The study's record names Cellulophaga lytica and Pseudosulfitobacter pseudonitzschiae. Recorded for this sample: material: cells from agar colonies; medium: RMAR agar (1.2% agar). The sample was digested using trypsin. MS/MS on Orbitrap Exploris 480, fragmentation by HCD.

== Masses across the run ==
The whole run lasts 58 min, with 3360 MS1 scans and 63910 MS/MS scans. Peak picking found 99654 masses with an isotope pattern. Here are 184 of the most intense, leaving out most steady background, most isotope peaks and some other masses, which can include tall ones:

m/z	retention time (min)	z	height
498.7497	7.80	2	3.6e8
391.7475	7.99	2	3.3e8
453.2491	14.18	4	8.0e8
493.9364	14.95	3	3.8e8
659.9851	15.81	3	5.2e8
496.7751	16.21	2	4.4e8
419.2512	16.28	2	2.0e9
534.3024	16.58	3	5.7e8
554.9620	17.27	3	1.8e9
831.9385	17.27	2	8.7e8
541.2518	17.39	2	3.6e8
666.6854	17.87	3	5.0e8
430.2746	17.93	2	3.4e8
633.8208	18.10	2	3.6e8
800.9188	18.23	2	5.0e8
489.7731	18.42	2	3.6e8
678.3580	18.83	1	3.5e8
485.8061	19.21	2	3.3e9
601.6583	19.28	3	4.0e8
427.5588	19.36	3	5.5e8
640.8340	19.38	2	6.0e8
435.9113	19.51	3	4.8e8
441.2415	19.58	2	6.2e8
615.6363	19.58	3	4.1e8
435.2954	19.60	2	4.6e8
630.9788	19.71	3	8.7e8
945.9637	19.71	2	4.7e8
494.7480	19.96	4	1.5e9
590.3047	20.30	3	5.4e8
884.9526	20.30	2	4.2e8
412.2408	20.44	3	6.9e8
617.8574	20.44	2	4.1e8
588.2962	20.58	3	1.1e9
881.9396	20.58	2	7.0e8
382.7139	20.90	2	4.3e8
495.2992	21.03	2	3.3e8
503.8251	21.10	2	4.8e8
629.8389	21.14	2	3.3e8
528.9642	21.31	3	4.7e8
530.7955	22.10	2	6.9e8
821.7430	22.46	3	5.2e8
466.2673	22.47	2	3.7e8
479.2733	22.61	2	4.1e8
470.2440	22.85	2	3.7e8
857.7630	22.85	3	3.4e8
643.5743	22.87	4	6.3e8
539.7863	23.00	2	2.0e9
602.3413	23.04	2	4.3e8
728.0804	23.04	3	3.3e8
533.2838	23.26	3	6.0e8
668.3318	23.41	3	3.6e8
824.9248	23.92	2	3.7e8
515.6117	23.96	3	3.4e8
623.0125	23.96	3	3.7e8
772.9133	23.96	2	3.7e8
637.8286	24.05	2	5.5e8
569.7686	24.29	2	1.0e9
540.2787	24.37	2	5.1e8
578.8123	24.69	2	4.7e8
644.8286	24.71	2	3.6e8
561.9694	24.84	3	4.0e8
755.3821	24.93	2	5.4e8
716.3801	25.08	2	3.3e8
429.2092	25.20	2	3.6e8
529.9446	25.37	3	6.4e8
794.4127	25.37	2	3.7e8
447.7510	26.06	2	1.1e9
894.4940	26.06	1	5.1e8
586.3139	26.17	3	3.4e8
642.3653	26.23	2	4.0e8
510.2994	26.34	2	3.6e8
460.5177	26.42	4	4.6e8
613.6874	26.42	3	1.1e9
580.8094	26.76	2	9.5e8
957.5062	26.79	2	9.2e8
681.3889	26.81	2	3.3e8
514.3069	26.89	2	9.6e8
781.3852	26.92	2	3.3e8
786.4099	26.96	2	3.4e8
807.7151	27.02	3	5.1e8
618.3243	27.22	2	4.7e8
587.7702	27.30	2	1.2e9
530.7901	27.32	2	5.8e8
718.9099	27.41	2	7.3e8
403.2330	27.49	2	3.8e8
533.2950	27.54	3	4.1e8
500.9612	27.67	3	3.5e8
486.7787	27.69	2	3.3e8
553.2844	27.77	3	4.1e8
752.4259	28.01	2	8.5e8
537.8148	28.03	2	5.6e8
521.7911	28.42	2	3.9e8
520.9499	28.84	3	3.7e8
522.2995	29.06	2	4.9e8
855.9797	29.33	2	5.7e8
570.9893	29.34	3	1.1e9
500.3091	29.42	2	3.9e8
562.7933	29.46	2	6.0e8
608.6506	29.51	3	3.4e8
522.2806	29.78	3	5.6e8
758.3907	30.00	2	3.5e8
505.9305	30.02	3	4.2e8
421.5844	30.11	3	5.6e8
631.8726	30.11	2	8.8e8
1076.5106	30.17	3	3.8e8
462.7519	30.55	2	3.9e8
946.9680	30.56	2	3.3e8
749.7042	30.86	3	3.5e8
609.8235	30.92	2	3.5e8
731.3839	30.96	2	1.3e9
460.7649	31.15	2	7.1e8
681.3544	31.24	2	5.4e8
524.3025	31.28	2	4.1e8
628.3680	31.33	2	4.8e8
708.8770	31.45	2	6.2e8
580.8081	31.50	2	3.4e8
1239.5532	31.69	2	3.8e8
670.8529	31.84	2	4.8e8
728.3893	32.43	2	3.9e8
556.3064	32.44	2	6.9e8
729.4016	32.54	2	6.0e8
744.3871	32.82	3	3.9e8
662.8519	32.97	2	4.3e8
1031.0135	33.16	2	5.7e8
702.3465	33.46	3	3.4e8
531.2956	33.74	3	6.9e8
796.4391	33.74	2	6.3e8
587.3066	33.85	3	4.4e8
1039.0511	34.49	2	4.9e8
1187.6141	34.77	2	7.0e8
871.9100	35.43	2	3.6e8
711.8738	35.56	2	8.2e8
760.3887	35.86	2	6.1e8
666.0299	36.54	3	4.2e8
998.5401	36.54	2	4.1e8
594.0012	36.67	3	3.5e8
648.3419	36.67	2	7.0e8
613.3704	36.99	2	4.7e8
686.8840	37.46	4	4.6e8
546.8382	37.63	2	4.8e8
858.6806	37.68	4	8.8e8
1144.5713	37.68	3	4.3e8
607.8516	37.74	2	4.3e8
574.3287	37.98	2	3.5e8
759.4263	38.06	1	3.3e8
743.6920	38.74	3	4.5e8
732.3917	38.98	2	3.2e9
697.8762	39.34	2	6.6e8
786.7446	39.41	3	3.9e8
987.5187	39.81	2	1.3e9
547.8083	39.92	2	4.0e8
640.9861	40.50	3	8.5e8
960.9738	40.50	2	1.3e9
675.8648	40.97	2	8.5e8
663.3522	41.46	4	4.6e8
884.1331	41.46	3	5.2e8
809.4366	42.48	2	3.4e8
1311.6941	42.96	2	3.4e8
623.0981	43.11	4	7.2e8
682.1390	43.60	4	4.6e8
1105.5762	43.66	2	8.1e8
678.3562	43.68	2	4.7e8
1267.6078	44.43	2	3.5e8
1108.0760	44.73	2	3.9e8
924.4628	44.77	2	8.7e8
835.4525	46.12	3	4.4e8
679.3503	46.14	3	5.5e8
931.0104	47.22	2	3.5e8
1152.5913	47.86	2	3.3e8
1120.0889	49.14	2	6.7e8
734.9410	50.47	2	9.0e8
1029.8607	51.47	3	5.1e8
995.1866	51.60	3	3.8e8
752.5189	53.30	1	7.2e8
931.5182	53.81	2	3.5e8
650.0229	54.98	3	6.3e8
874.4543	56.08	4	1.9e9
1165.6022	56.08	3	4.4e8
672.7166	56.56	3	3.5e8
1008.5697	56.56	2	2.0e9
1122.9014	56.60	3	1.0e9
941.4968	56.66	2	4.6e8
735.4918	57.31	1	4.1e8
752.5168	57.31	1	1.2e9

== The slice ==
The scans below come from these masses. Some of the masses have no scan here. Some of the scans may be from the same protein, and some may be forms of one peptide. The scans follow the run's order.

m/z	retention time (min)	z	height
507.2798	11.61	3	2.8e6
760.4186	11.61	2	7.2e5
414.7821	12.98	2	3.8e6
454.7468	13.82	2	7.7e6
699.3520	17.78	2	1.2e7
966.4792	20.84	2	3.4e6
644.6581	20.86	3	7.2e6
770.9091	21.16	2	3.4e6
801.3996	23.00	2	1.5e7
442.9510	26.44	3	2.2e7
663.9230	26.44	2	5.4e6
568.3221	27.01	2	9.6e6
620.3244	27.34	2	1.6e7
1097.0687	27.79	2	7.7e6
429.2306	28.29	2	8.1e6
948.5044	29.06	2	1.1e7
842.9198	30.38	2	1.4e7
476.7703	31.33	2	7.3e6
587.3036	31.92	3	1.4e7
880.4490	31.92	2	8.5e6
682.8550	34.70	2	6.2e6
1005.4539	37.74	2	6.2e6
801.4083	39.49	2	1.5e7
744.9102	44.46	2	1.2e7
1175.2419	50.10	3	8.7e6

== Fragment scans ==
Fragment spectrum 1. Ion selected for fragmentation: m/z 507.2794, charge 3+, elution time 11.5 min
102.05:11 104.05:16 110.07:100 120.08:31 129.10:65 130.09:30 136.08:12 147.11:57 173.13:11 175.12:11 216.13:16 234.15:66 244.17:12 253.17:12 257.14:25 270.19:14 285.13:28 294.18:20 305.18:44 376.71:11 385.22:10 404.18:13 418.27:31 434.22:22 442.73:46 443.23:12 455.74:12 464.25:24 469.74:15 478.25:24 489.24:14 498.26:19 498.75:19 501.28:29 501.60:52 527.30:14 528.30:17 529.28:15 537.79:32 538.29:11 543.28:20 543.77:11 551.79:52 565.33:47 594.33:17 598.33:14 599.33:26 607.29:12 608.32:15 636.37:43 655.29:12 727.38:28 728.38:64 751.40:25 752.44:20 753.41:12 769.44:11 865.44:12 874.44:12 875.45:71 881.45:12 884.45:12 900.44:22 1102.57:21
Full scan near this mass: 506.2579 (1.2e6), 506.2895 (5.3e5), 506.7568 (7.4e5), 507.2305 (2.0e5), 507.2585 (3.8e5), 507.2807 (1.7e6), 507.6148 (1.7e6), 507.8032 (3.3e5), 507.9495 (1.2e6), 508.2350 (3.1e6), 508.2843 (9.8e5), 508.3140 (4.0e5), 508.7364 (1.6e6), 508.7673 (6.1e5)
Peak annotations: y1 +K at 147.11, y2 +S at 234.15, y3 +A at 305.18, y4 +I at 418.27, y5 +F at 565.33, y6 +A at 636.37, y7 +D at 751.40, y8 +N at 865.44, b2 +LR at 270.19, b6 at 769.44, b6^2 at 385.22, b7 +D at 884.45, b7^2 at 442.73, b8^2 +A at 478.25, b9 +F at 1102.57, b9^2 at 551.79, b10^2 +I at 608.32, y1-H2O at 129.10, y1-NH3 at 130.09, y2-H2O at 216.13, b2-NH3 at 253.17, b6-NH3^2 at 376.71, b7-NH3^2 at 434.22, b8-NH3^2 at 469.74, b9-NH3^2 at 543.28, prec-H2O^3 at 501.28, prec-NH3^3 at 501.60, imm(E) at 102.05, imm(F) at 120.08
Interpretation: LRKEQNDAFIASK - 99%
From: DUF4272 domain-containing protein (Celly_3087, F0RDG2)

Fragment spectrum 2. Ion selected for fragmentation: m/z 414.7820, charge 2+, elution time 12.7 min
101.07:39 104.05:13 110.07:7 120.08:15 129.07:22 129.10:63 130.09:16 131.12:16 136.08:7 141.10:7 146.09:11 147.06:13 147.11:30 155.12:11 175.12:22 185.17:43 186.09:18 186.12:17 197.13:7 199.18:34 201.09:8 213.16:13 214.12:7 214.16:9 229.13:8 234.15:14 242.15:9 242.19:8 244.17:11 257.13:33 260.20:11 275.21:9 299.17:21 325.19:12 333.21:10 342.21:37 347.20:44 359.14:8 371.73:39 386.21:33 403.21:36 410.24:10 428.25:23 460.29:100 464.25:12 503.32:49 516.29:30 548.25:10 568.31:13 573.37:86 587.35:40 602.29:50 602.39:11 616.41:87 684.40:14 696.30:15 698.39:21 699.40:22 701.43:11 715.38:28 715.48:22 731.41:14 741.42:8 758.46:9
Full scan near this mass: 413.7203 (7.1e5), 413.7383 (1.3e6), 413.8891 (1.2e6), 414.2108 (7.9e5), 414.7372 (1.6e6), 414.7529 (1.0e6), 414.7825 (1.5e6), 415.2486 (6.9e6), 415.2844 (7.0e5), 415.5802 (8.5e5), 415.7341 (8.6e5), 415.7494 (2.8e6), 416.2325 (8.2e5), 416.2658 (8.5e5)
Peak annotations: y1 +K at 147.11, y2 +K at 275.21, y5 +EVL at 616.41, y6 +V at 715.48, b2 +IV at 213.16, y1-H2O at 129.10, y1-NH3 at 130.09, b6-NH3^2 at 333.21, a2 at 185.17
Interpretation: IVEVLKK - 90%
From: DUF4272 domain-containing protein (Celly_3087, F0RDG2)
Probably mixed in: AGQIITAR (2+, m/z 415.25): b2 at 129.07, y1 at 175.12, b3 at 257.13, y3 at 347.20, y4 at 460.29, y5 at 573.37, y6 at 701.43, y7 at 758.46

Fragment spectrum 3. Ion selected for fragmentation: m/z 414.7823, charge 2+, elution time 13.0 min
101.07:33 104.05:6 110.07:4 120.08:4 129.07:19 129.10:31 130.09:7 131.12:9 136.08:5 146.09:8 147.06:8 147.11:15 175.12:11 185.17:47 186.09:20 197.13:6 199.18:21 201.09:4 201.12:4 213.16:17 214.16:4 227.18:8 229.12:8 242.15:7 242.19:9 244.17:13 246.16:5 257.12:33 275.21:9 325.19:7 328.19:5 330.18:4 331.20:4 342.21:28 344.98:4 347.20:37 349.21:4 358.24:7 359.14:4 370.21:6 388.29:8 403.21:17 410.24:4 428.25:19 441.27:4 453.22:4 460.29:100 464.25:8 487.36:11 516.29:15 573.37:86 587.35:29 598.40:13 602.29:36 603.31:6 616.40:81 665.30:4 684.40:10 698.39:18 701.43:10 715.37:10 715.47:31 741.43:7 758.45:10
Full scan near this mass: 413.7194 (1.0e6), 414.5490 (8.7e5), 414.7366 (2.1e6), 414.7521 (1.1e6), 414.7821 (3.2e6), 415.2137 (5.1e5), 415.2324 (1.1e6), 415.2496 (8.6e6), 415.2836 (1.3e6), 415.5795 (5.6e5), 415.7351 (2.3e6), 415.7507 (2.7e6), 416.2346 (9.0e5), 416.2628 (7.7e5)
Same precursor as scan 2 and at about the same time. Recurring here: that scan's b2, y1, y2, y5 and y6.
Peak annotations: y1 +K at 147.11, y2 +K at 275.21, y3 +L at 388.29, y4 +V at 487.36, y5 +E at 616.40, y6 +V at 715.47, y6^2 at 358.24, b2 +IV at 213.16, b4 +EV at 441.27, y1-H2O at 129.10, y1-NH3 at 130.09, y5-H2O at 598.40, a2 at 185.17, internal VEV at 328.19
Interpretation: IVEVLKK - 99%
From: DUF4272 domain-containing protein (Celly_3087, F0RDG2)
Probably mixed in: AGQIITAR (2+, m/z 415.25): b2 at 129.07, y1 at 175.12, y2 at 246.16, b3 at 257.12, y3 at 347.20, b4 at 370.21, y4 at 460.29, y5 at 573.37, y6 at 701.43, y7 at 758.45

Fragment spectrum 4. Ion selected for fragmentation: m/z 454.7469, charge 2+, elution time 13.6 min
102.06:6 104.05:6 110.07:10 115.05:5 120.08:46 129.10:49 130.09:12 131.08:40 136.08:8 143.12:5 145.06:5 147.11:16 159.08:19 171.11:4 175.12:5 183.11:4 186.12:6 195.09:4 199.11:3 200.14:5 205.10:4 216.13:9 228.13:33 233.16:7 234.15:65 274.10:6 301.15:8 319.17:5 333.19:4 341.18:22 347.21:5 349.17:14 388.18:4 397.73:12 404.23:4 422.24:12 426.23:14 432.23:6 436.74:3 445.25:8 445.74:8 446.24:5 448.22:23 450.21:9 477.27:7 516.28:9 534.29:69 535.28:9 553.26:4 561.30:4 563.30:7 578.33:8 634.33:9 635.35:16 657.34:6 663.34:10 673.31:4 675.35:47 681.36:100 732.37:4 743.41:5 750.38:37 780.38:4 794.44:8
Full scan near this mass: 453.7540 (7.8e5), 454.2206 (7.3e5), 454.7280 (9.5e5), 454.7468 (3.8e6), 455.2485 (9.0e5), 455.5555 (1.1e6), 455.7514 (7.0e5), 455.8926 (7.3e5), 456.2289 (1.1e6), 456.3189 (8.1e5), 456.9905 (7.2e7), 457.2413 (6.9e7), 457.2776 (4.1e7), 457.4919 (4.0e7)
Peak annotations: y1 +K at 147.11, y2 +S at 234.15, y3 +D at 349.17, y4 +K at 477.27, y5 +G at 534.29, y6 +F at 681.36, y6^2 at 341.18, y7 +L at 794.44, y7^2 at 397.73, y8^2 +G at 426.23, b2 +GG at 115.05, b3 +L at 228.13, b7 at 675.35, y1-H2O at 129.10, y1-NH3 at 130.09, y2-H2O at 216.13, y5-H2O at 516.28, y6-H2O at 663.34, b7-H2O at 657.34, a3 at 200.14, prec-H2O^2 at 445.74, prec-NH3^2 at 446.24, internal GL-CO at 143.12, internal GL at 171.11, internal GK at 186.12, internal FG at 205.10, internal GKD at 301.15, internal FGK at 333.19, internal GKDS at 388.18, internal FGKD at 448.22, imm(F) at 120.08
Interpretation: GGLFGKDSK - 99%
From: DUF4272 domain-containing protein (Celly_3087, F0RDG2)

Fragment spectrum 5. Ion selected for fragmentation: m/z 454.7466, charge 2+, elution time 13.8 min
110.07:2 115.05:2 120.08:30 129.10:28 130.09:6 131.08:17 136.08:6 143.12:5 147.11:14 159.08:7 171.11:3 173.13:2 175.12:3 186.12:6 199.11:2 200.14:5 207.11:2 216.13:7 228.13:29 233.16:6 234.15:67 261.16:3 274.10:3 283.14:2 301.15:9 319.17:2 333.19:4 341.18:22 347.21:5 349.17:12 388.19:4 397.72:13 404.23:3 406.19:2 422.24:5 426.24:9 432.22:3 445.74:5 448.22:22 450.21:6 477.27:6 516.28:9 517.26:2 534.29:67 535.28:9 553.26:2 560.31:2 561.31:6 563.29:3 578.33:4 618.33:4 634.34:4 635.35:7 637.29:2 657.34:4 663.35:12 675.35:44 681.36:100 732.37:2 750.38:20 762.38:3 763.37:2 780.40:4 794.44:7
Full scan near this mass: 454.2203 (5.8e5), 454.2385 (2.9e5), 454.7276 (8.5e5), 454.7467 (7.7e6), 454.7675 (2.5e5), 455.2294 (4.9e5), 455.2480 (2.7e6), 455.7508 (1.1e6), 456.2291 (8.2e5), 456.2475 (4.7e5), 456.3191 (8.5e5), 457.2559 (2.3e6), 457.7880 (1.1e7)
Same precursor as scan 4 and at about the same time. Shared peaks include scan 4's y3, y4, y5, y6, y6^2, y7, y7^2 and y8^2.
Peak annotations: y1 +K at 147.11, y2 +S at 234.15, y3 +D at 349.17, y4 +K at 477.27, y5 +G at 534.29, y6 +F at 681.36, y6^2 at 341.18, y7 +L at 794.44, y7^2 at 397.72, y8^2 +G at 426.24, b2 +GG at 115.05, b3 +L at 228.13, b5 +FG at 432.22, b7 +KD at 675.35, b8 +S at 762.38, y1-H2O at 129.10, y1-NH3 at 130.09, y2-H2O at 216.13, y5-H2O at 516.28, y5-NH3 at 517.26, y6-H2O at 663.35, b7-H2O at 657.34, a3 at 200.14, a5 at 404.23, prec-H2O^2 at 445.74, internal GL-CO at 143.12, internal GL at 171.11, internal GK at 186.12, internal LF-CO at 233.16, internal LF at 261.16, internal GKD at 301.15, internal FGK at 333.19, internal GKDS at 388.19, internal FGKD at 448.22, imm(F) at 120.08
Interpretation: GGLFGKDSK - 99%
From: DUF4272 domain-containing protein (Celly_3087, F0RDG2)

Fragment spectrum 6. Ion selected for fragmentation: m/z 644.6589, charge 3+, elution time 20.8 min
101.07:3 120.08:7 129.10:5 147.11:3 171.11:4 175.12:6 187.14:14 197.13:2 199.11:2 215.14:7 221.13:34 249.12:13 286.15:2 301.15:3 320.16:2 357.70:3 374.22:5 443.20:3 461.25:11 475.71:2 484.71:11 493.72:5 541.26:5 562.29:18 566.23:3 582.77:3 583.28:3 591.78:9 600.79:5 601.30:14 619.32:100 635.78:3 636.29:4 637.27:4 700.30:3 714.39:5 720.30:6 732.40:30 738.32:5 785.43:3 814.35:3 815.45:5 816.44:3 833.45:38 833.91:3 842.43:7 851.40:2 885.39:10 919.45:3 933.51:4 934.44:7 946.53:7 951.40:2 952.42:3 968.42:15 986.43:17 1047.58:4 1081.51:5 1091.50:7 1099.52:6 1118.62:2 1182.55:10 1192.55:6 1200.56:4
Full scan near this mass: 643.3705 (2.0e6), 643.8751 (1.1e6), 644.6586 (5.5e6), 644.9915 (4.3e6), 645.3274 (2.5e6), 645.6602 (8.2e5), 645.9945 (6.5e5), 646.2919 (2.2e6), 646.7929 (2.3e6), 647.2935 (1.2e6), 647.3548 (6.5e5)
Peak annotations: y1 +R at 175.12, y3 +AQ at 374.22, y4 +S at 461.25, y5 +T at 562.29, y6 +G at 619.32, y7 +L at 732.40, y8 +T at 833.45, y9 +I at 946.53, y10 +T at 1047.58, y11 +A at 1118.62, y16^2 at 842.43, b2 +TF at 249.12, b3 +A at 320.16, b6 +ENH at 700.30, b7 +N at 814.35, b8 +A at 885.39, b8^2 at 443.20, b9 +T at 986.43, b9^2 at 493.72, b10 +I at 1099.52, b11 +T at 1200.56, b11^2 at 600.79, y2-NH3 at 286.15, y6-H2O at 601.30, y6-H2O^2 at 301.15, y7-H2O at 714.39, y7-H2O^2 at 357.70, y16-NH3^2 at 833.91, b9-H2O at 968.42, b9-H2O^2 at 484.71, b10-H2O at 1081.51, b10-H2O^2 at 541.26, b11-H2O at 1182.55, b11-H2O^2 at 591.78, a2 at 221.13, internal LG at 171.11, internal TI-CO at 187.14, internal TI-H2O at 197.13, internal TI at 215.14, imm(Q) at 101.07, imm(F) at 120.08
Interpretation: TFAENHNATITLGTSAQR - 99%
From: TonB-dependent receptor plug (Celly_3253, F0RF54)

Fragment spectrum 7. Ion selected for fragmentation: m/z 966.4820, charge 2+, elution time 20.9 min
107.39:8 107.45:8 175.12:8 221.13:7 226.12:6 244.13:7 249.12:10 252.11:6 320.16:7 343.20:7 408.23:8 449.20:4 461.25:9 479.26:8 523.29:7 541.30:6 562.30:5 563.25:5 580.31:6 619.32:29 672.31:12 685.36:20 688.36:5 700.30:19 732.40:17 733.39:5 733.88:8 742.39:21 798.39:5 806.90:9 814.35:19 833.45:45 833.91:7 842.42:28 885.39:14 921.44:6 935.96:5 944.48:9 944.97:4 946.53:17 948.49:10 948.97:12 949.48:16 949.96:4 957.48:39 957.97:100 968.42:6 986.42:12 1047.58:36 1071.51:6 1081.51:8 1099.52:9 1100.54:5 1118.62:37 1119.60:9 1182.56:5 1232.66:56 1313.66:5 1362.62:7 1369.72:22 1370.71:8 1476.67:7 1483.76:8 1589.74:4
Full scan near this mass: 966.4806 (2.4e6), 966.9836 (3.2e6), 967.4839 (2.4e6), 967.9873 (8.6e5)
Same neutral mass as scan 6, at another charge and at about the same time. The peaks in common include that scan's y5, y6, y7, y8, y9, y10, y11 and y16^2.
Peak annotations: y1 +R at 175.12, y4 +SAQ at 461.25, y5 +T at 562.30, y6 +G at 619.32, y7 +L at 732.40, y8 +T at 833.45, y9 +I at 946.53, y10 +T at 1047.58, y11 +A at 1118.62, y12 +N at 1232.66, y13 +H at 1369.72, y13^2 at 685.36, y14 +N at 1483.76, y14^2 at 742.39, y15^2 +E at 806.90, y16^2 +A at 842.42, b2 +TF at 249.12, b3 +A at 320.16, b4 +E at 449.20, b5 +N at 563.25, b6 +H at 700.30, b7 +N at 814.35, b8 +A at 885.39, b9 +T at 986.42, b10 +I at 1099.52, b12 +TL at 1313.66, y14-NH3^2 at 733.88, y15-NH3^2 at 798.39, y16-NH3^2 at 833.91, b9-H2O at 968.42, b10-H2O at 1081.51, b11-H2O at 1182.56, a2 at 221.13, a6 at 672.31, prec-H2O^2 at 957.48, prec-NH3^2 at 957.97, internal NH at 252.11
Interpretation: TFAENHNATITLGTSAQR - 99%
From: TonB-dependent receptor plug (Celly_3253, F0RF54)

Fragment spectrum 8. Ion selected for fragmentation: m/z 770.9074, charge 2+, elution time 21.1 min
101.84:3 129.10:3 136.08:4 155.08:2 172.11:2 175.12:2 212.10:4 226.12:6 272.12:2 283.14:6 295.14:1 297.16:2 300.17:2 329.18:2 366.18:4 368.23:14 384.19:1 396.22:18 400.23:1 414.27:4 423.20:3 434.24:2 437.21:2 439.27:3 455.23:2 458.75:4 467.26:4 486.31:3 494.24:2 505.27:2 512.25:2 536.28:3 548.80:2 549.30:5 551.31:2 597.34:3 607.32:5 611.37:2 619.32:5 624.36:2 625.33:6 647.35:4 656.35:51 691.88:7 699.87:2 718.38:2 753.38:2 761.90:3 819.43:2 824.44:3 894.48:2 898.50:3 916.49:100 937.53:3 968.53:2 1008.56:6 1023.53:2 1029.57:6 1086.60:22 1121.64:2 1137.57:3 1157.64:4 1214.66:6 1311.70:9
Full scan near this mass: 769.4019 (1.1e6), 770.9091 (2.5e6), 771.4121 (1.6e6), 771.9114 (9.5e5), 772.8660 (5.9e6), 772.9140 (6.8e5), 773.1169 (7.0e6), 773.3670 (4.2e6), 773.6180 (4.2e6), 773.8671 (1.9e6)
Peak annotations: y1 +R at 175.12, y4 +GTT at 434.24, y5 +A at 505.27, y6 +N at 619.32, y7 +V at 718.38, y8 +T at 819.43, y9 +P at 916.49, y9^2 at 458.75, y10 +L at 1029.57, y11 +G at 1086.60, y12 +A at 1157.64, y13 +G at 1214.66, y14 +P at 1311.70, y14^2 at 656.35, y15^2 +A at 691.88, b5 at 384.19, b6 +A at 455.23, b7 +G at 512.25, b8 +L at 625.33, y14-H2O^2 at 647.35, b3-H2O at 212.10, b5-H2O at 366.18, b6-H2O at 437.21, b7-H2O at 494.24, b8-H2O at 607.32, a8 at 597.34, prec-H2O^2 at 761.90, internal PG at 155.08, internal APG at 226.12, internal PGAG at 283.14, internal APGA at 297.16, internal PGAGL at 396.22
Interpretation: ASAPGAGLPTVNAGTTR - 99%
From: TonB-dependent receptor plug (Celly_3253, F0RF54)

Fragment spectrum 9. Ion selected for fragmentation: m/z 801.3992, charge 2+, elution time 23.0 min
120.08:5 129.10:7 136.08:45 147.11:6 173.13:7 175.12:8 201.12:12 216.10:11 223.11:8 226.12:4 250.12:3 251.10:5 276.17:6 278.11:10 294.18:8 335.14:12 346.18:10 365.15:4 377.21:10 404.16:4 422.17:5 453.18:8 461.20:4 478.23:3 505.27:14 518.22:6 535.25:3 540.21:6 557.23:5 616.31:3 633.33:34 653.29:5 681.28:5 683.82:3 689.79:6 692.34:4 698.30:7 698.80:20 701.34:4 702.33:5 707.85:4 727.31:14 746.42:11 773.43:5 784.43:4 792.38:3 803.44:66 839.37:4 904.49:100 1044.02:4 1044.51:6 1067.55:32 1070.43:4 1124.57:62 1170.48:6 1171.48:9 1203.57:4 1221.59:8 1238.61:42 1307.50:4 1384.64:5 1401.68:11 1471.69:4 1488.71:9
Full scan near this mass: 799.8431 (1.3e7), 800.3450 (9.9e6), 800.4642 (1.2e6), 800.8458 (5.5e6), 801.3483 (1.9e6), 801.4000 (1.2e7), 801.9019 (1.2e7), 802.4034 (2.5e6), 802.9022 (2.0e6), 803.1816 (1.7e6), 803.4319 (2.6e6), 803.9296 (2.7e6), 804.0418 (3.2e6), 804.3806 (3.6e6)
Peak annotations: y1 +R at 175.12, y2 +T at 276.17, y3 +T at 377.21, y4 +Q at 505.27, y5 +Q at 633.33, y6 +I at 746.42, y7 +G at 803.44, y8 +T at 904.49, y9 +Y at 1067.55, y10 +G at 1124.57, y11 +N at 1238.61, y12 +Y at 1401.68, y12^2 at 701.34, y13 +S at 1488.71, b2 +IS at 201.12, b4 +YN at 478.23, b5 +G at 535.25, y11-NH3 at 1221.59, y12-NH3 at 1384.64, y12-H2O^2 at 692.34, y13-NH3 at 1471.69, b3-H2O at 346.18, b4-NH3 at 461.20, b5-NH3 at 518.22, a2 at 173.13, internal SY-CO at 223.11, internal YN-CO at 250.12, internal SY at 251.10, internal YN at 278.11, internal YNG at 335.14, internal SYN at 365.15, internal SYNG at 422.17, imm(Y) at 136.08
Interpretation: ISYNGYTGIQQTTR - 99%
From: TonB-dependent receptor plug (Celly_3253, F0RF54)

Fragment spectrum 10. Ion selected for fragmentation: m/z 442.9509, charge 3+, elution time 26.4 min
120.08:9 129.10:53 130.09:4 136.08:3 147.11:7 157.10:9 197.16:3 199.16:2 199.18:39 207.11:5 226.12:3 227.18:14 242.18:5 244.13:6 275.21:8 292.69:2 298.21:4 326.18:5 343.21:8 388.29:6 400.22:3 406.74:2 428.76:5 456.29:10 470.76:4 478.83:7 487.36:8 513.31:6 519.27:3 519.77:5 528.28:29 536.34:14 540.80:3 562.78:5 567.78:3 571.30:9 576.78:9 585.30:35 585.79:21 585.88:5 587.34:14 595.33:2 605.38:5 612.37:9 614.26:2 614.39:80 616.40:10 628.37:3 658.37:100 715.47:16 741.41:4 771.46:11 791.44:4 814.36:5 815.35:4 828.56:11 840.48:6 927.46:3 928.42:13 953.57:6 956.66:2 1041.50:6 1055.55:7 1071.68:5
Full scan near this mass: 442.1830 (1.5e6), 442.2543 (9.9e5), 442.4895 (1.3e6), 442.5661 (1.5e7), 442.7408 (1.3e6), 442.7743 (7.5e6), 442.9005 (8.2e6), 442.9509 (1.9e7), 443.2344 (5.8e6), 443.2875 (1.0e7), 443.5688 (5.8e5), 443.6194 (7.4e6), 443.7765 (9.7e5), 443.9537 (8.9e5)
Against scan 3, this peptide measures about 498.28 Da heavier. Shared peaks include scan 3's y1, y2, y3, y4, y5 and y6.
Peak annotations: y1 +K at 147.11, y2 +K at 275.21, y3 +L at 388.29, y4 +V at 487.36, y5 +E at 616.40, y6 +V at 715.47, y7 +I at 828.56, y8 +K at 956.66, y8^2 at 478.83, y9 +D at 1071.68, y9^2 at 536.34, y10^2 +V at 585.88, y11^2 +G at 614.39, b2 +VG at 157.10, b6 at 612.37, b8 +VE at 840.48, y1-NH3 at 130.09, y11-H2O^2 at 605.38, b6-NH3 at 595.33, a2 at 129.10, internal GVDK at 400.22
Interpretation: VGVDKIVEVLKK - 99%
From: DUF4272 domain-containing protein (Celly_3087, F0RDG2)
Probably mixed in: IIAMIPAR (2+, m/z 442.77): b2 at 227.18, b3 at 298.21, y3 at 343.21, y4 at 456.29, y5 at 587.34, y6 at 658.37, y7 at 771.46

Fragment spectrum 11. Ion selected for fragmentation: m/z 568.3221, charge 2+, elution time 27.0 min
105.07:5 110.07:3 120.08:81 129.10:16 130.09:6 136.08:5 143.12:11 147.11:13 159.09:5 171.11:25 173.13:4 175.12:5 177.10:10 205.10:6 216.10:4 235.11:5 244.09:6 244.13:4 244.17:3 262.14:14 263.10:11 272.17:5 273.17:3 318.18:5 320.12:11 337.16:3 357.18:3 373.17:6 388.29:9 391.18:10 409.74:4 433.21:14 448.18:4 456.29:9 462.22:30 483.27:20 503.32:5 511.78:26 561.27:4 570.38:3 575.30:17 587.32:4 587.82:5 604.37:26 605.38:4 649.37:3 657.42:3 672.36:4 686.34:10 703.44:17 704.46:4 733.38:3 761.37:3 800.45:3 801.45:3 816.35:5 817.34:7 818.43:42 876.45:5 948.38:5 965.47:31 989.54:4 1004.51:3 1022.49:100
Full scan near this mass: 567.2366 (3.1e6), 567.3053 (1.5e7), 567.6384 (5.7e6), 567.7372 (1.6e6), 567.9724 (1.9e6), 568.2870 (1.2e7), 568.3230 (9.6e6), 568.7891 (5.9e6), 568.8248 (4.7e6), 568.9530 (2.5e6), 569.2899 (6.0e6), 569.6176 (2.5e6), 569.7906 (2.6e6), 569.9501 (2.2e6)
Peak annotations: y1 +K at 147.11, y3 +KL at 388.29, y4 +D at 503.32, y5 +T at 604.37, y6 +V at 703.44, y7^2 +D at 409.74, y8^2 +F at 483.27, y9^2 +G at 511.78, b2 +LG at 171.11, b3 +F at 318.18, b4 +D at 433.21, b8 at 876.45, b9 +L at 989.54, y1-H2O at 129.10, y1-NH3 at 130.09, y7-H2O at 800.45, a2 at 143.12, internal GFD at 320.12, imm(F) at 120.08, y7-H2O M+1 at 801.45
Interpretation: LGFDVTDKLK - 99%
From: TonB-dependent receptor plug (Celly_3253, F0RF54)

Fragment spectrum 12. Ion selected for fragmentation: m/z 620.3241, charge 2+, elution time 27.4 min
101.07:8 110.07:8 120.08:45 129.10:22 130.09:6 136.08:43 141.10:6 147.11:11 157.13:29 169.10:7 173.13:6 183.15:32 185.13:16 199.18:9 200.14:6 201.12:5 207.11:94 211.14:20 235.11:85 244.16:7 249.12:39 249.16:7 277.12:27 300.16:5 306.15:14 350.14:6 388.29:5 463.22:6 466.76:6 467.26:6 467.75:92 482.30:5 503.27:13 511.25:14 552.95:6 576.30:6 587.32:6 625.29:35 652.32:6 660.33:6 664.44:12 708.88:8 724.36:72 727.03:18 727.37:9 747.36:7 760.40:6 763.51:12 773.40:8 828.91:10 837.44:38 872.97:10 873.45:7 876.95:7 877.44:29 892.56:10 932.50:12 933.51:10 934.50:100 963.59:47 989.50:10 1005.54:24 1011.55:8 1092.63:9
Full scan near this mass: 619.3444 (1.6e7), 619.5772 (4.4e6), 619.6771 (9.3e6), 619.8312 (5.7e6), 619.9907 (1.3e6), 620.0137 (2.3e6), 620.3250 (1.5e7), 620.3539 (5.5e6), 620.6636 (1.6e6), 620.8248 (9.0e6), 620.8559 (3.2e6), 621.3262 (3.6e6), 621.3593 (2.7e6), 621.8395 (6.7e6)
Peak annotations: y1 +K at 147.11, y5 at 511.25, y6 +N at 625.29, y7 +V at 724.36, y8 +I at 837.44, y9 +P at 934.50, y9^2 at 467.75, y10 +A at 1005.54, y10^2 at 503.27, b2 +SF at 235.11, b3 +A at 306.15, y1-H2O at 129.10, y1-NH3 at 130.09, a2 at 207.11, internal AP-CO at 141.10, internal AP at 169.10, internal PI-CO at 183.15, internal PI at 211.14, internal PIVNY at 587.32, imm(F) at 120.08, imm(Y) at 136.08
Interpretation: SFAPIVNYGSGK - 99%
From: TonB-dependent receptor plug (Celly_3253, F0RF54)
Probably mixed in: FEAEVYILKK (2+, m/z 620.35): b2 at 277.12, y3 at 388.29, y5 at 664.44, y6 at 763.51, y7 at 892.56, y8 at 963.59, y9 at 1092.63

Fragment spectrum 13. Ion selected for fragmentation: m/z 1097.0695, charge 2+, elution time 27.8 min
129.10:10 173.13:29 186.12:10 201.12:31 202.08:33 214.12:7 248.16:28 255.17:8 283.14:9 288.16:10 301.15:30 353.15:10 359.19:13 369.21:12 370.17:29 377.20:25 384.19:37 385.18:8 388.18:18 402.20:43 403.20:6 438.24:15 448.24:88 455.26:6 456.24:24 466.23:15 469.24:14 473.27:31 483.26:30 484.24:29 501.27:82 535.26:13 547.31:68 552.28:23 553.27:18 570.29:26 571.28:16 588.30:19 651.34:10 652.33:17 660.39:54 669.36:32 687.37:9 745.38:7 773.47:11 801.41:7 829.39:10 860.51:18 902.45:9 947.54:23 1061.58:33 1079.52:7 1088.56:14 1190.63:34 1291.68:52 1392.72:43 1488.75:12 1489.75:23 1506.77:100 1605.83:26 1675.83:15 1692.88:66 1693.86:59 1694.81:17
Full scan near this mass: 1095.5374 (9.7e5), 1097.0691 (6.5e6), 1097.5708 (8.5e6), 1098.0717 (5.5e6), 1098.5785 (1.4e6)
Peak annotations: y2 +TK at 248.16, y3 +E at 377.20, y4 +A at 448.24, y5 +V at 547.31, y6 +I at 660.39, y7 +I at 773.47, y8 +S at 860.51, y9 +S at 947.54, y10 +N at 1061.58, y11 +E at 1190.63, y12 +T at 1291.68, y13 +T at 1392.72, y14 +N at 1506.77, y15 +V at 1605.83, y16 +S at 1692.88, b2 +SI at 201.12, b3 +S at 288.16, b4 +N at 402.20, b5 +V at 501.27, b6 +S at 588.30, b7 +V at 687.37, b8 +N at 801.41, y1-H2O at 129.10, y3-H2O at 359.19, y14-H2O at 1488.75, y14-NH3 at 1489.75, y14-NH3^2 at 745.38, y16-NH3 at 1675.83, b4-H2O at 384.19, b5-H2O at 483.26, b5-NH3 at 484.24, b6-H2O at 570.29, b6-NH3 at 571.28, b7-H2O at 669.36, a2 at 173.13, a5 at 473.27, prec-NH3^2 at 1088.56, internal NV-CO at 186.12, internal SN at 202.08, internal NV at 214.12, internal SNV-H2O at 283.14, internal SNV at 301.15, internal SNVS at 388.18
Interpretation: SISNVSVNTTENSSIIVAETK - 99%
From: DUF4272 domain-containing protein (Celly_3087, F0RDG2)

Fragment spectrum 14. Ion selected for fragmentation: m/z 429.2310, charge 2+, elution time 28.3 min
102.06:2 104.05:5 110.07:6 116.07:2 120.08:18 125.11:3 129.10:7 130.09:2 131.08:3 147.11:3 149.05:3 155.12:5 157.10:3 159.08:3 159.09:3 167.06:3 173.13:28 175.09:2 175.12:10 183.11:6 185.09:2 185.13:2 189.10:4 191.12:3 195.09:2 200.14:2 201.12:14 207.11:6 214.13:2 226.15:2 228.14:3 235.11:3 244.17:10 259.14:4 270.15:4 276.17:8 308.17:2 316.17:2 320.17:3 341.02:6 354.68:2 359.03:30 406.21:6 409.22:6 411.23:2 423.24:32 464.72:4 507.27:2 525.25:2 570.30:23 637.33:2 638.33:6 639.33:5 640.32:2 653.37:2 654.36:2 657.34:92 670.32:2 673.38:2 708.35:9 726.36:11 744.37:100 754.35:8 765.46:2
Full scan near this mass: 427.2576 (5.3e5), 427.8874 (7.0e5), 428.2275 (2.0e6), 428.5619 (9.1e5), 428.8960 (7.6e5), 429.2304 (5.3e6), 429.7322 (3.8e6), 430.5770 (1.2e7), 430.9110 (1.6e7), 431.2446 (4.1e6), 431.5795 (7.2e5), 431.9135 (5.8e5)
Peak annotations: y1 +R at 175.12, y2 +T at 276.17, y3 +F at 423.24, y4 +F at 570.30, y5 +S at 657.34, y6 +S at 744.37, b2 +LS at 201.12, y2-NH3 at 259.14, y3-NH3 at 406.21, y5-H2O at 639.33, y5-H2O^2 at 320.17, y6-H2O at 726.36, b2-H2O at 183.11, b3-H2O at 270.15, a2 at 173.13, internal SF-CO at 207.11, internal SF at 235.11, imm(F) at 120.08
Interpretation: LSSFFTR - 99%
From: TonB-dependent receptor plug (Celly_3253, F0RF54)

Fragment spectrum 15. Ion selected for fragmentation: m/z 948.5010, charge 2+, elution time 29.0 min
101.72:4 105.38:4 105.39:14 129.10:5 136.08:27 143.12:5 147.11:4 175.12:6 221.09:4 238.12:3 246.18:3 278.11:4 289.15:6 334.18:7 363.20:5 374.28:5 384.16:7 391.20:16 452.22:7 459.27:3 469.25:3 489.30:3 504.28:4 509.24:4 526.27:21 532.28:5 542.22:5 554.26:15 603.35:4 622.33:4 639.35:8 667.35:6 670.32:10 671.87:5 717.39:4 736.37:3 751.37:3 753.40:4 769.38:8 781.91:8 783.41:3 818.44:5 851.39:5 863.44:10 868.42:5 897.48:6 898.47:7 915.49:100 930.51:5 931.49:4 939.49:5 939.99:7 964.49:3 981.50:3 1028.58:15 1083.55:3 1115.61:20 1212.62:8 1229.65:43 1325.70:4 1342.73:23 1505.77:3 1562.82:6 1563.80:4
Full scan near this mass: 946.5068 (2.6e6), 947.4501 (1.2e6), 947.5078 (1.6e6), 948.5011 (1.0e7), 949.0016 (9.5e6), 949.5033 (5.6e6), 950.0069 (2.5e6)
Peak annotations: y1 +K at 147.11, y2 +V at 246.18, y3 +K at 374.28, y4 +D at 489.30, y5 +N at 603.35, y6 +N at 717.39, y7 +T at 818.44, y8 +P at 915.49, y9 +L at 1028.58, y10 +S at 1115.61, y11 +N at 1229.65, y12 +I at 1342.73, y12^2 at 671.87, y13^2 +Y at 753.40, y14 +G at 1562.82, y14^2 at 781.91, y15^2 +Y at 863.44, b3 +GLY at 334.18, b4 +G at 391.20, b5 +Y at 554.26, b6 +I at 667.35, b8 +NS at 868.42, b9 +L at 981.50, y1-H2O at 129.10, y8-H2O at 897.48, y8-NH3 at 898.47, y11-NH3 at 1212.62, y12-NH3 at 1325.70, b8-NH3 at 851.39, a2 at 143.12, a4 at 363.20, a5 at 526.27, a6 at 639.35, prec-H2O^2 at 939.49, internal YG at 221.09, internal YGY at 384.16, internal PTNND at 542.22, internal PTNNDK at 670.32, imm(Y) at 136.08, prec-H2O^2 M+1 at 939.99
Interpretation: GLYGYINSLPTNNDKVK - 99%
From: DUF4272 domain-containing protein (Celly_3087, F0RDG2)

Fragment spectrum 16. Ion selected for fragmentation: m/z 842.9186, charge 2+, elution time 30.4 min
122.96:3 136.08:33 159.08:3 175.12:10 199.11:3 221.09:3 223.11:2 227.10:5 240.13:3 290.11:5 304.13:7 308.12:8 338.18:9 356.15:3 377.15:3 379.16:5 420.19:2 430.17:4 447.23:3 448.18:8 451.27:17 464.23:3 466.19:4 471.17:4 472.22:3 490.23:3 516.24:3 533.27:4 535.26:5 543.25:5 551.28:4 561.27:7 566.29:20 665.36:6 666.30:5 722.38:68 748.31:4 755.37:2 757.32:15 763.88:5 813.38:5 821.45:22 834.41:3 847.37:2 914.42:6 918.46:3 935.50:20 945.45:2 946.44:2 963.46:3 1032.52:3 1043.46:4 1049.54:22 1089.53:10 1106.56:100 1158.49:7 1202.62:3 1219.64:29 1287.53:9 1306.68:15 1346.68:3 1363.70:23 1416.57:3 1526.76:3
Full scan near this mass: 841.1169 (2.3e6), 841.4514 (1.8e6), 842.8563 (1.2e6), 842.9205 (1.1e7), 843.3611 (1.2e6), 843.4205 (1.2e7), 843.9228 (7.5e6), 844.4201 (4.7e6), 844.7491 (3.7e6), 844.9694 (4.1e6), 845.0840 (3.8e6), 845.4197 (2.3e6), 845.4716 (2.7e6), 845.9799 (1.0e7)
Peak annotations: y1 +R at 175.12, y2 +Y at 338.18, y3 +L at 451.27, y4 +D at 566.29, y5 +V at 665.36, y6 +G at 722.38, y7 +V at 821.45, y8 +N at 935.50, y9 +N at 1049.54, y10 +G at 1106.56, y11 +L at 1219.64, y12 +S at 1306.68, y13 +G at 1363.70, y14 +Y at 1526.76, y14^2 at 763.88, b2 +AS at 159.08, b4 +YG at 379.16, b5 +S at 466.19, b10 at 963.46, y8-NH3 at 918.46, y9-NH3 at 1032.52, y10-NH3 at 1089.53, y11-NH3 at 1202.62, y13-NH3 at 1346.68, y14-NH3^2 at 755.37, b3-H2O at 304.13, b5-H2O at 448.18, b6-H2O at 561.27, b10-NH3 at 946.44, prec-NH3^2 at 834.41, internal YG at 221.09, internal SYG-H2O at 290.11, internal SYG at 308.12, imm(Y) at 136.08
Interpretation: ASYGSLGNNVGVDLYR - 99%
From: TonB-dependent receptor plug (Celly_3253, F0RF54)

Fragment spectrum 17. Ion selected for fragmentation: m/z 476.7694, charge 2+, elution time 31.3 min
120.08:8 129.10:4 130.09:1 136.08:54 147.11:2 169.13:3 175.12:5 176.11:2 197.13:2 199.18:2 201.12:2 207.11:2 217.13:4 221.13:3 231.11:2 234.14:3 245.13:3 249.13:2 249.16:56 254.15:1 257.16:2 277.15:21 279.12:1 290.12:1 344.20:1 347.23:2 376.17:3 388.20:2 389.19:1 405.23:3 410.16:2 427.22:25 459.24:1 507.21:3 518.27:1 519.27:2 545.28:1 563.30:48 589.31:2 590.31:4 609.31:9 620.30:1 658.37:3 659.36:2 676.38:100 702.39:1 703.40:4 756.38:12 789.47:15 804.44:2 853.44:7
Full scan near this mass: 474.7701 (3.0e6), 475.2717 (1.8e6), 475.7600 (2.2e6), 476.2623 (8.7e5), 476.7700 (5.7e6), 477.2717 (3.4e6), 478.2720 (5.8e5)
Peak annotations: y1 +R at 175.12, y3 +MV at 405.23, y5 +SA at 563.30, y6 +L at 676.38, y7 +L at 789.47, b2 +YL at 277.15, y2-NH3 at 257.16, y3-NH3 at 388.20, y4-NH3 at 459.24, y5-H2O at 545.28, y6-H2O at 658.37, y6-NH3 at 659.36, a2 at 249.16, internal LS at 201.12, internal SAM at 290.12, internal SAMV at 389.19, imm(Y) at 136.08
Interpretation: YLLSAMVR - 99%
From: TonB-dependent receptor plug (Celly_3253, F0RF54)
Probably mixed in: VPFMMISK (2+, m/z 476.75): y1 at 147.11, b2 at 197.13, y2 at 234.14, b3 at 344.20, y3 at 347.23, y5 at 609.31, y6 at 756.38, y7 at 853.44

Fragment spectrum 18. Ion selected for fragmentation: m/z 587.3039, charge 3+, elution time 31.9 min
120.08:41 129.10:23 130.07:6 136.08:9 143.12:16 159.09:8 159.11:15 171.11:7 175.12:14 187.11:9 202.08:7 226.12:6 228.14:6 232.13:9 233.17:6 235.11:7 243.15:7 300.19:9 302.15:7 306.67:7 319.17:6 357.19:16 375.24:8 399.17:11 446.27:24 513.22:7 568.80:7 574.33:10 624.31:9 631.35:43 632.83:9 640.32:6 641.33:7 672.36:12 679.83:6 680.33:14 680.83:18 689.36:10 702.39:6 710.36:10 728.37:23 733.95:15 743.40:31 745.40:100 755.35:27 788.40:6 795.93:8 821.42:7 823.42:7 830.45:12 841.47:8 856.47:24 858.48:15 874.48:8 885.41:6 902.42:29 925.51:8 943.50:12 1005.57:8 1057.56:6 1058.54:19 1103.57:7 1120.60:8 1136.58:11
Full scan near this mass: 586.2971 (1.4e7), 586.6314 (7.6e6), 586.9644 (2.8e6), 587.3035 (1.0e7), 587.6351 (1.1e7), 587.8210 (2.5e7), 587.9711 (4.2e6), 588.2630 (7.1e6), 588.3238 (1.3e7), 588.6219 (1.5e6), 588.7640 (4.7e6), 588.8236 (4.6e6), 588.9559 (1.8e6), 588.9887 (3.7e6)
Peak annotations: y1 +R at 175.12, y3 +TV at 375.24, y4 +A at 446.27, y5 +Q at 574.33, y6 +G at 631.35, y7 +N at 745.40, y8 +I at 858.48, b2 +NK at 243.15, b3 +N at 357.19, b5 +PW at 640.32, b6 +D at 755.35, b7 +F at 902.42, y7-NH3 at 728.37, b2-NH3 at 226.12, internal IN at 228.14, internal PWD at 399.17, imm(F) at 120.08, imm(W) at 159.09
Interpretation: NKNPWDFINGQATVR - 99%
From: DUF4272 domain-containing protein (Celly_3087, F0RDG2)

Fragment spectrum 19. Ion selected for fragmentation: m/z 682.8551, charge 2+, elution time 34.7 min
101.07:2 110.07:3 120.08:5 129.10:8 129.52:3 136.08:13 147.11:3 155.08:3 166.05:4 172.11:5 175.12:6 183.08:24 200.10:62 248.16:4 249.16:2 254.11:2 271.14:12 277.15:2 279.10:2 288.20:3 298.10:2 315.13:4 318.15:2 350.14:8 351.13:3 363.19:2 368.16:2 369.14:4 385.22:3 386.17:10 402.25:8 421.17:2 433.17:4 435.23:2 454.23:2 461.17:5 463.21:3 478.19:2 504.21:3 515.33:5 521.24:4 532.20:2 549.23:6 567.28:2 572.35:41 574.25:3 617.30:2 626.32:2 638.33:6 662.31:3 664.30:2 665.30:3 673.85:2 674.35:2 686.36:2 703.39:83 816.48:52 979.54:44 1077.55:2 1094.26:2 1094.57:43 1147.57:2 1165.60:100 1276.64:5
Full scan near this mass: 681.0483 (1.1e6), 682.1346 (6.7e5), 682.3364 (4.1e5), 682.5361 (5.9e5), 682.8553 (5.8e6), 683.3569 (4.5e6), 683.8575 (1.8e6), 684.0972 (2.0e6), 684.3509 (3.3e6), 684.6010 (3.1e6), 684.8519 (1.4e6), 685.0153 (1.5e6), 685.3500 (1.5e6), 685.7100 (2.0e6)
Peak annotations: y1 +R at 175.12, y2 +L at 288.20, y3 +N at 402.25, y4 +L at 515.33, y5 +G at 572.35, y6 +M at 703.39, y7 +I at 816.48, y8 +Y at 979.54, y9 +D at 1094.57, y10 +A at 1165.60, b2 +AQ at 200.10, b3 +A at 271.14, b4 +D at 386.17, b5 +Y at 549.23, b6 +I at 662.31, y3-NH3 at 385.22, y6-NH3 at 686.36, y9-NH3 at 1077.55, y11-NH3 at 1276.64, y11-H2O^2 at 638.33, b2-NH3 at 183.08, b3-NH3 at 254.11, b4-H2O at 368.16, b4-NH3 at 369.14, b5-NH3 at 532.20, a2 at 172.11, a5 at 521.24, prec-H2O^2 at 673.85, internal YI-CO at 249.16, internal YI at 277.15, internal DY at 279.10, internal QAD at 315.13, internal ADY at 350.14, internal QADY at 478.19, imm(Q) at 101.07, imm(Y) at 136.08, prec-H2O^2 M+1 at 674.35
Interpretation: AQADYIMGLNLR - 99%
From: TonB-dependent receptor plug (Celly_3253, F0RF54)

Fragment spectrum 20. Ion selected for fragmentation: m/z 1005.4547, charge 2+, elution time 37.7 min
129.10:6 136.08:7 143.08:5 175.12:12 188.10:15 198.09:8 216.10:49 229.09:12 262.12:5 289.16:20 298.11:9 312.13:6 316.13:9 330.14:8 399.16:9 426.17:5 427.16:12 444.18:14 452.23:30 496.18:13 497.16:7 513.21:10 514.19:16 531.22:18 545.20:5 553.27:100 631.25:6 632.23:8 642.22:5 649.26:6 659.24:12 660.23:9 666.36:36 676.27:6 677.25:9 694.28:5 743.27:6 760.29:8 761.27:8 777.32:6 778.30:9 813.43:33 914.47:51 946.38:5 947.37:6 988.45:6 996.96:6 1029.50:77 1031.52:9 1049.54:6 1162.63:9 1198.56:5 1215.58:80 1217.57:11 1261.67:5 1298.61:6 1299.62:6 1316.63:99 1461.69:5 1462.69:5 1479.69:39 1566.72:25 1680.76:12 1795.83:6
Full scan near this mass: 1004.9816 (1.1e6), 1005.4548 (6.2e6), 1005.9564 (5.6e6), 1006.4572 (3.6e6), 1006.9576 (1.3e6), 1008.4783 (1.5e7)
Peak annotations: y1 +R at 175.12, y2 +N at 289.16, y3 +Y at 452.23, y4 +T at 553.27, y5 +I at 666.36, y6 +F at 813.43, y7 +T at 914.47, y8 +D at 1029.50, y9 +W at 1215.58, y10 +T at 1316.63, y11 +Y at 1479.69, y12 +S at 1566.72, y13 +N at 1680.76, b2 +NT at 216.10, b3 +N at 330.14, b4 +N at 444.18, b5 +S at 531.22, b6 +Y at 694.28, y9-NH3 at 1198.56, y10-H2O at 1298.61, y11-H2O at 1461.69, b2-H2O at 198.09, b3-H2O at 312.13, b4-H2O at 426.17, b4-NH3 at 427.16, b5-H2O at 513.21, b5-NH3 at 514.19, b6-H2O at 676.27, b6-NH3 at 677.25, b7-H2O at 777.32, b7-NH3 at 778.30, a2 at 188.10, internal NN at 229.09, internal NNS-H2O at 298.11, internal NNS at 316.13, imm(Y) at 136.08, y10-H2O M+1 at 1299.62, y11-H2O M+1 at 1462.69
Interpretation: NTNNSYTWDTFITYNR - 99%
From: TonB-dependent receptor plug (Celly_3253, F0RF54)

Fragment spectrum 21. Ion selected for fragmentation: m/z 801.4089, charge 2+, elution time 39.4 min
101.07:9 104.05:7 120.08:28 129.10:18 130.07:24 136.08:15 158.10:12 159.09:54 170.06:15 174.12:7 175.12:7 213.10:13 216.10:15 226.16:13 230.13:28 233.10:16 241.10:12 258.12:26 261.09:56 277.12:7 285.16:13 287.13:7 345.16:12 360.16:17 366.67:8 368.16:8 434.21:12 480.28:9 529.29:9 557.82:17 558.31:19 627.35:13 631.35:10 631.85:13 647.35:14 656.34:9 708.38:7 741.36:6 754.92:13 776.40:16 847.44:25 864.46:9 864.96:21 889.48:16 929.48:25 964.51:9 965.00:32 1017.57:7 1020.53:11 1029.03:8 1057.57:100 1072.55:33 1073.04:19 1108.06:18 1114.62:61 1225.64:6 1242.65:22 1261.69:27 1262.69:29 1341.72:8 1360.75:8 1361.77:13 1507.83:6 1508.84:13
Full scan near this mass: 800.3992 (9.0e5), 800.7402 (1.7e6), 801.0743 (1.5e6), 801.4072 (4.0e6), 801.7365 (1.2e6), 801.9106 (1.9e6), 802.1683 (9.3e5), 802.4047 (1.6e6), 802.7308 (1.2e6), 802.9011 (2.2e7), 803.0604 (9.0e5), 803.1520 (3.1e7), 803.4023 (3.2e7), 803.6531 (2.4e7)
Peak annotations: y4 at 480.28, y5 +F at 627.35, y7 +GY at 847.44, y9 +PI at 1057.57, y9^2 at 529.29, y11 +GQ at 1242.65, y12 +V at 1341.72, b2 +ME at 261.09, b3 +V at 360.16, y1-H2O at 129.10, y11-NH3 at 1225.64, a2 at 233.10, internal VGQ at 285.16, internal GYF at 368.16, internal PIGYFY at 741.36, imm(Q) at 101.07, imm(M) at 104.05, imm(F) at 120.08, imm(Y) at 136.08
Interpretation: MEVGQPIGYFYGLK - 90%
From: TonB-dependent receptor plug (Celly_3253, F0RF54)
Probably mixed in: WASQAEGYFVFPKLEGTISNR (3+, m/z 800.74): y1 at 175.12, b2 at 258.12, b3 at 345.16, y6 at 647.35, y7 at 776.40, y8 at 889.48, y9 at 1017.57, y10 at 1114.62, y11 at 1261.69, y12 at 1360.75, y13 at 1507.83

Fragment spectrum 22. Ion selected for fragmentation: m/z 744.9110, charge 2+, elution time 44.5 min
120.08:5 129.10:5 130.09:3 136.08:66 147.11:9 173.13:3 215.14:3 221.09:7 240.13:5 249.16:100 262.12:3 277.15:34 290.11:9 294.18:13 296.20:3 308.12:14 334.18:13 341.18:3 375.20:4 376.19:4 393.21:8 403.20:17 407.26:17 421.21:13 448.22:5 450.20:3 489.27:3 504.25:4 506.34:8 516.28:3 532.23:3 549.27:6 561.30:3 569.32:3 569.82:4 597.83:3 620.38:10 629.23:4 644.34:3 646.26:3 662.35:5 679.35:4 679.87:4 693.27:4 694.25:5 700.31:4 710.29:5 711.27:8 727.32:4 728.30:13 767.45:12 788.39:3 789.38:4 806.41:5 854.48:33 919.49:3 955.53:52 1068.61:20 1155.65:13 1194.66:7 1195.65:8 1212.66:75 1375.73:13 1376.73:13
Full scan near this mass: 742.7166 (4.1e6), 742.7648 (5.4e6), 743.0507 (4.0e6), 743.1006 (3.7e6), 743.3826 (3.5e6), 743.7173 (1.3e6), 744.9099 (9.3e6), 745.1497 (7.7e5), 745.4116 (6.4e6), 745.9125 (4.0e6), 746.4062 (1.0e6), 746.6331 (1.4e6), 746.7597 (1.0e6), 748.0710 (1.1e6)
Peak annotations: nothing assigned
Interpretation: no reliable match

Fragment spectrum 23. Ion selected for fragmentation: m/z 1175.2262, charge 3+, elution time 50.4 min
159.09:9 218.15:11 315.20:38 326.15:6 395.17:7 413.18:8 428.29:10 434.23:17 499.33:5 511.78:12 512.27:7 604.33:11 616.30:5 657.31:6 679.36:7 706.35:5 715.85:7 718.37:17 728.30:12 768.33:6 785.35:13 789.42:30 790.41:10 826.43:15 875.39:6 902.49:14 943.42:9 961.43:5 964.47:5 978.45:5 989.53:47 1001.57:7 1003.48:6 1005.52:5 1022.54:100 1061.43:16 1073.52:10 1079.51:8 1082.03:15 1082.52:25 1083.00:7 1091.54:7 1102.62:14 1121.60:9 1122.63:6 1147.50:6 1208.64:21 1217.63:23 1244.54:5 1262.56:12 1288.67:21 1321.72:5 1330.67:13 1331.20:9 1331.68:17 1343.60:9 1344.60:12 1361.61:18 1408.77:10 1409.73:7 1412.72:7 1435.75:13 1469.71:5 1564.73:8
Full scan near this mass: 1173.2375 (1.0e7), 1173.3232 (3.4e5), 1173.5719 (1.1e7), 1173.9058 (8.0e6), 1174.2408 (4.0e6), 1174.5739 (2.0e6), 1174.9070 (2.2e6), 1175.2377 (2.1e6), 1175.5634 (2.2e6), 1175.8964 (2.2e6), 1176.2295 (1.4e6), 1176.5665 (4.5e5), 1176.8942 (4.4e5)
Peak annotations: y2 +AK at 218.15, y4 +SE at 434.23, y6 +GL at 604.33, y7 +N at 718.37, y8 +A at 789.42, y9 +L at 902.49, y10 +S at 989.53, y11 +I at 1102.62, y12 +D at 1217.63, y13 +A at 1288.67, y14 +F at 1435.75, y20^2 at 1082.03, b6 at 657.31, b7 +Q at 785.35, b9 +GT at 943.42, b11 +GF at 1147.50, b12 +D at 1262.56, b13 +V at 1361.61, y20-NH3^2 at 1073.52, b7-NH3 at 768.33, b12-H2O at 1244.54, b13-H2O at 1343.60, b13-NH3 at 1344.60, internal PNN at 326.15, internal PNNS at 413.18, internal PNNSWE at 728.30, imm(W) at 159.09
Interpretation: AWGDNLQGTGFDVPNNSWEFADISLANGLSEAK - 99%
From: TonB-dependent receptor plug (Celly_3253, F0RF54)

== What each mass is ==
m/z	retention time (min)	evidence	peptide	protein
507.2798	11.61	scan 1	LRKEQNDAFIASK	DUF4272 domain-containing protein (F0RDG2)
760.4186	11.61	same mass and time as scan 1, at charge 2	LRKEQNDAFIASK	DUF4272 domain-containing protein (F0RDG2)
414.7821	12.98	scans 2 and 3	IVEVLKK	DUF4272 domain-containing protein (F0RDG2)
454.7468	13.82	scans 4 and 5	GGLFGKDSK	DUF4272 domain-containing protein (F0RDG2)
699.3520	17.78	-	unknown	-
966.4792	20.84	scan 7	TFAENHNATITLGTSAQR	TonB-dependent receptor plug (F0RF54)
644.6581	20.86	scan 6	TFAENHNATITLGTSAQR	TonB-dependent receptor plug (F0RF54)
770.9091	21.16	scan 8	ASAPGAGLPTVNAGTTR	TonB-dependent receptor plug (F0RF54)
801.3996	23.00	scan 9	ISYNGYTGIQQTTR	TonB-dependent receptor plug (F0RF54)
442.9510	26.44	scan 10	VGVDKIVEVLKK	DUF4272 domain-containing protein (F0RDG2)
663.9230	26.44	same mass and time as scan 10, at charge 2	VGVDKIVEVLKK	DUF4272 domain-containing protein (F0RDG2)
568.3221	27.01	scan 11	LGFDVTDKLK	TonB-dependent receptor plug (F0RF54)
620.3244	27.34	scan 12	SFAPIVNYGSGK	TonB-dependent receptor plug (F0RF54)
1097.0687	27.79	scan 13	SISNVSVNTTENSSIIVAETK	DUF4272 domain-containing protein (F0RDG2)
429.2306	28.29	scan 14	LSSFFTR	TonB-dependent receptor plug (F0RF54)
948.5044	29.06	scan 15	GLYGYINSLPTNNDKVK	DUF4272 domain-containing protein (F0RDG2)
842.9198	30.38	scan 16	ASYGSLGNNVGVDLYR	TonB-dependent receptor plug (F0RF54)
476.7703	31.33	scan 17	YLLSAMVR	TonB-dependent receptor plug (F0RF54)
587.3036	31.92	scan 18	NKNPWDFINGQATVR	DUF4272 domain-containing protein (F0RDG2)
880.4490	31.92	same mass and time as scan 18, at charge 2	NKNPWDFINGQATVR	DUF4272 domain-containing protein (F0RDG2)
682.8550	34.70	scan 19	AQADYIMGLNLR	TonB-dependent receptor plug (F0RF54)
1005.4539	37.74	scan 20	NTNNSYTWDTFITYNR	TonB-dependent receptor plug (F0RF54)
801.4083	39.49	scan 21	MEVGQPIGYFYGLK	TonB-dependent receptor plug (F0RF54)
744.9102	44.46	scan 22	unknown	-
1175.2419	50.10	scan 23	AWGDNLQGTGFDVPNNSWEFADISLANGLSEAK	TonB-dependent receptor plug (F0RF54)

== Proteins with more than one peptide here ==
- Scans 1, 2, 3, 4, 5, 10, 13, 15 and 18: 7 peptides of DUF4272 domain-containing protein (Celly_3087, F0RDG2). These scans cover residues 10-51, 80-96, 194-206 and 328-342 of its 404 residues.
- Scans 6, 7, 8, 9, 11, 12, 14, 16, 17, 19, 20, 21 and 23: 12 peptides of TonB-dependent receptor plug (Celly_3253, F0RF54). These scans cover residues 233-246, 340-349, 448-459, 473-539, 550-556, 565-572, 616-631, 708-724, 781-794 and 845-856 of its 1011 residues.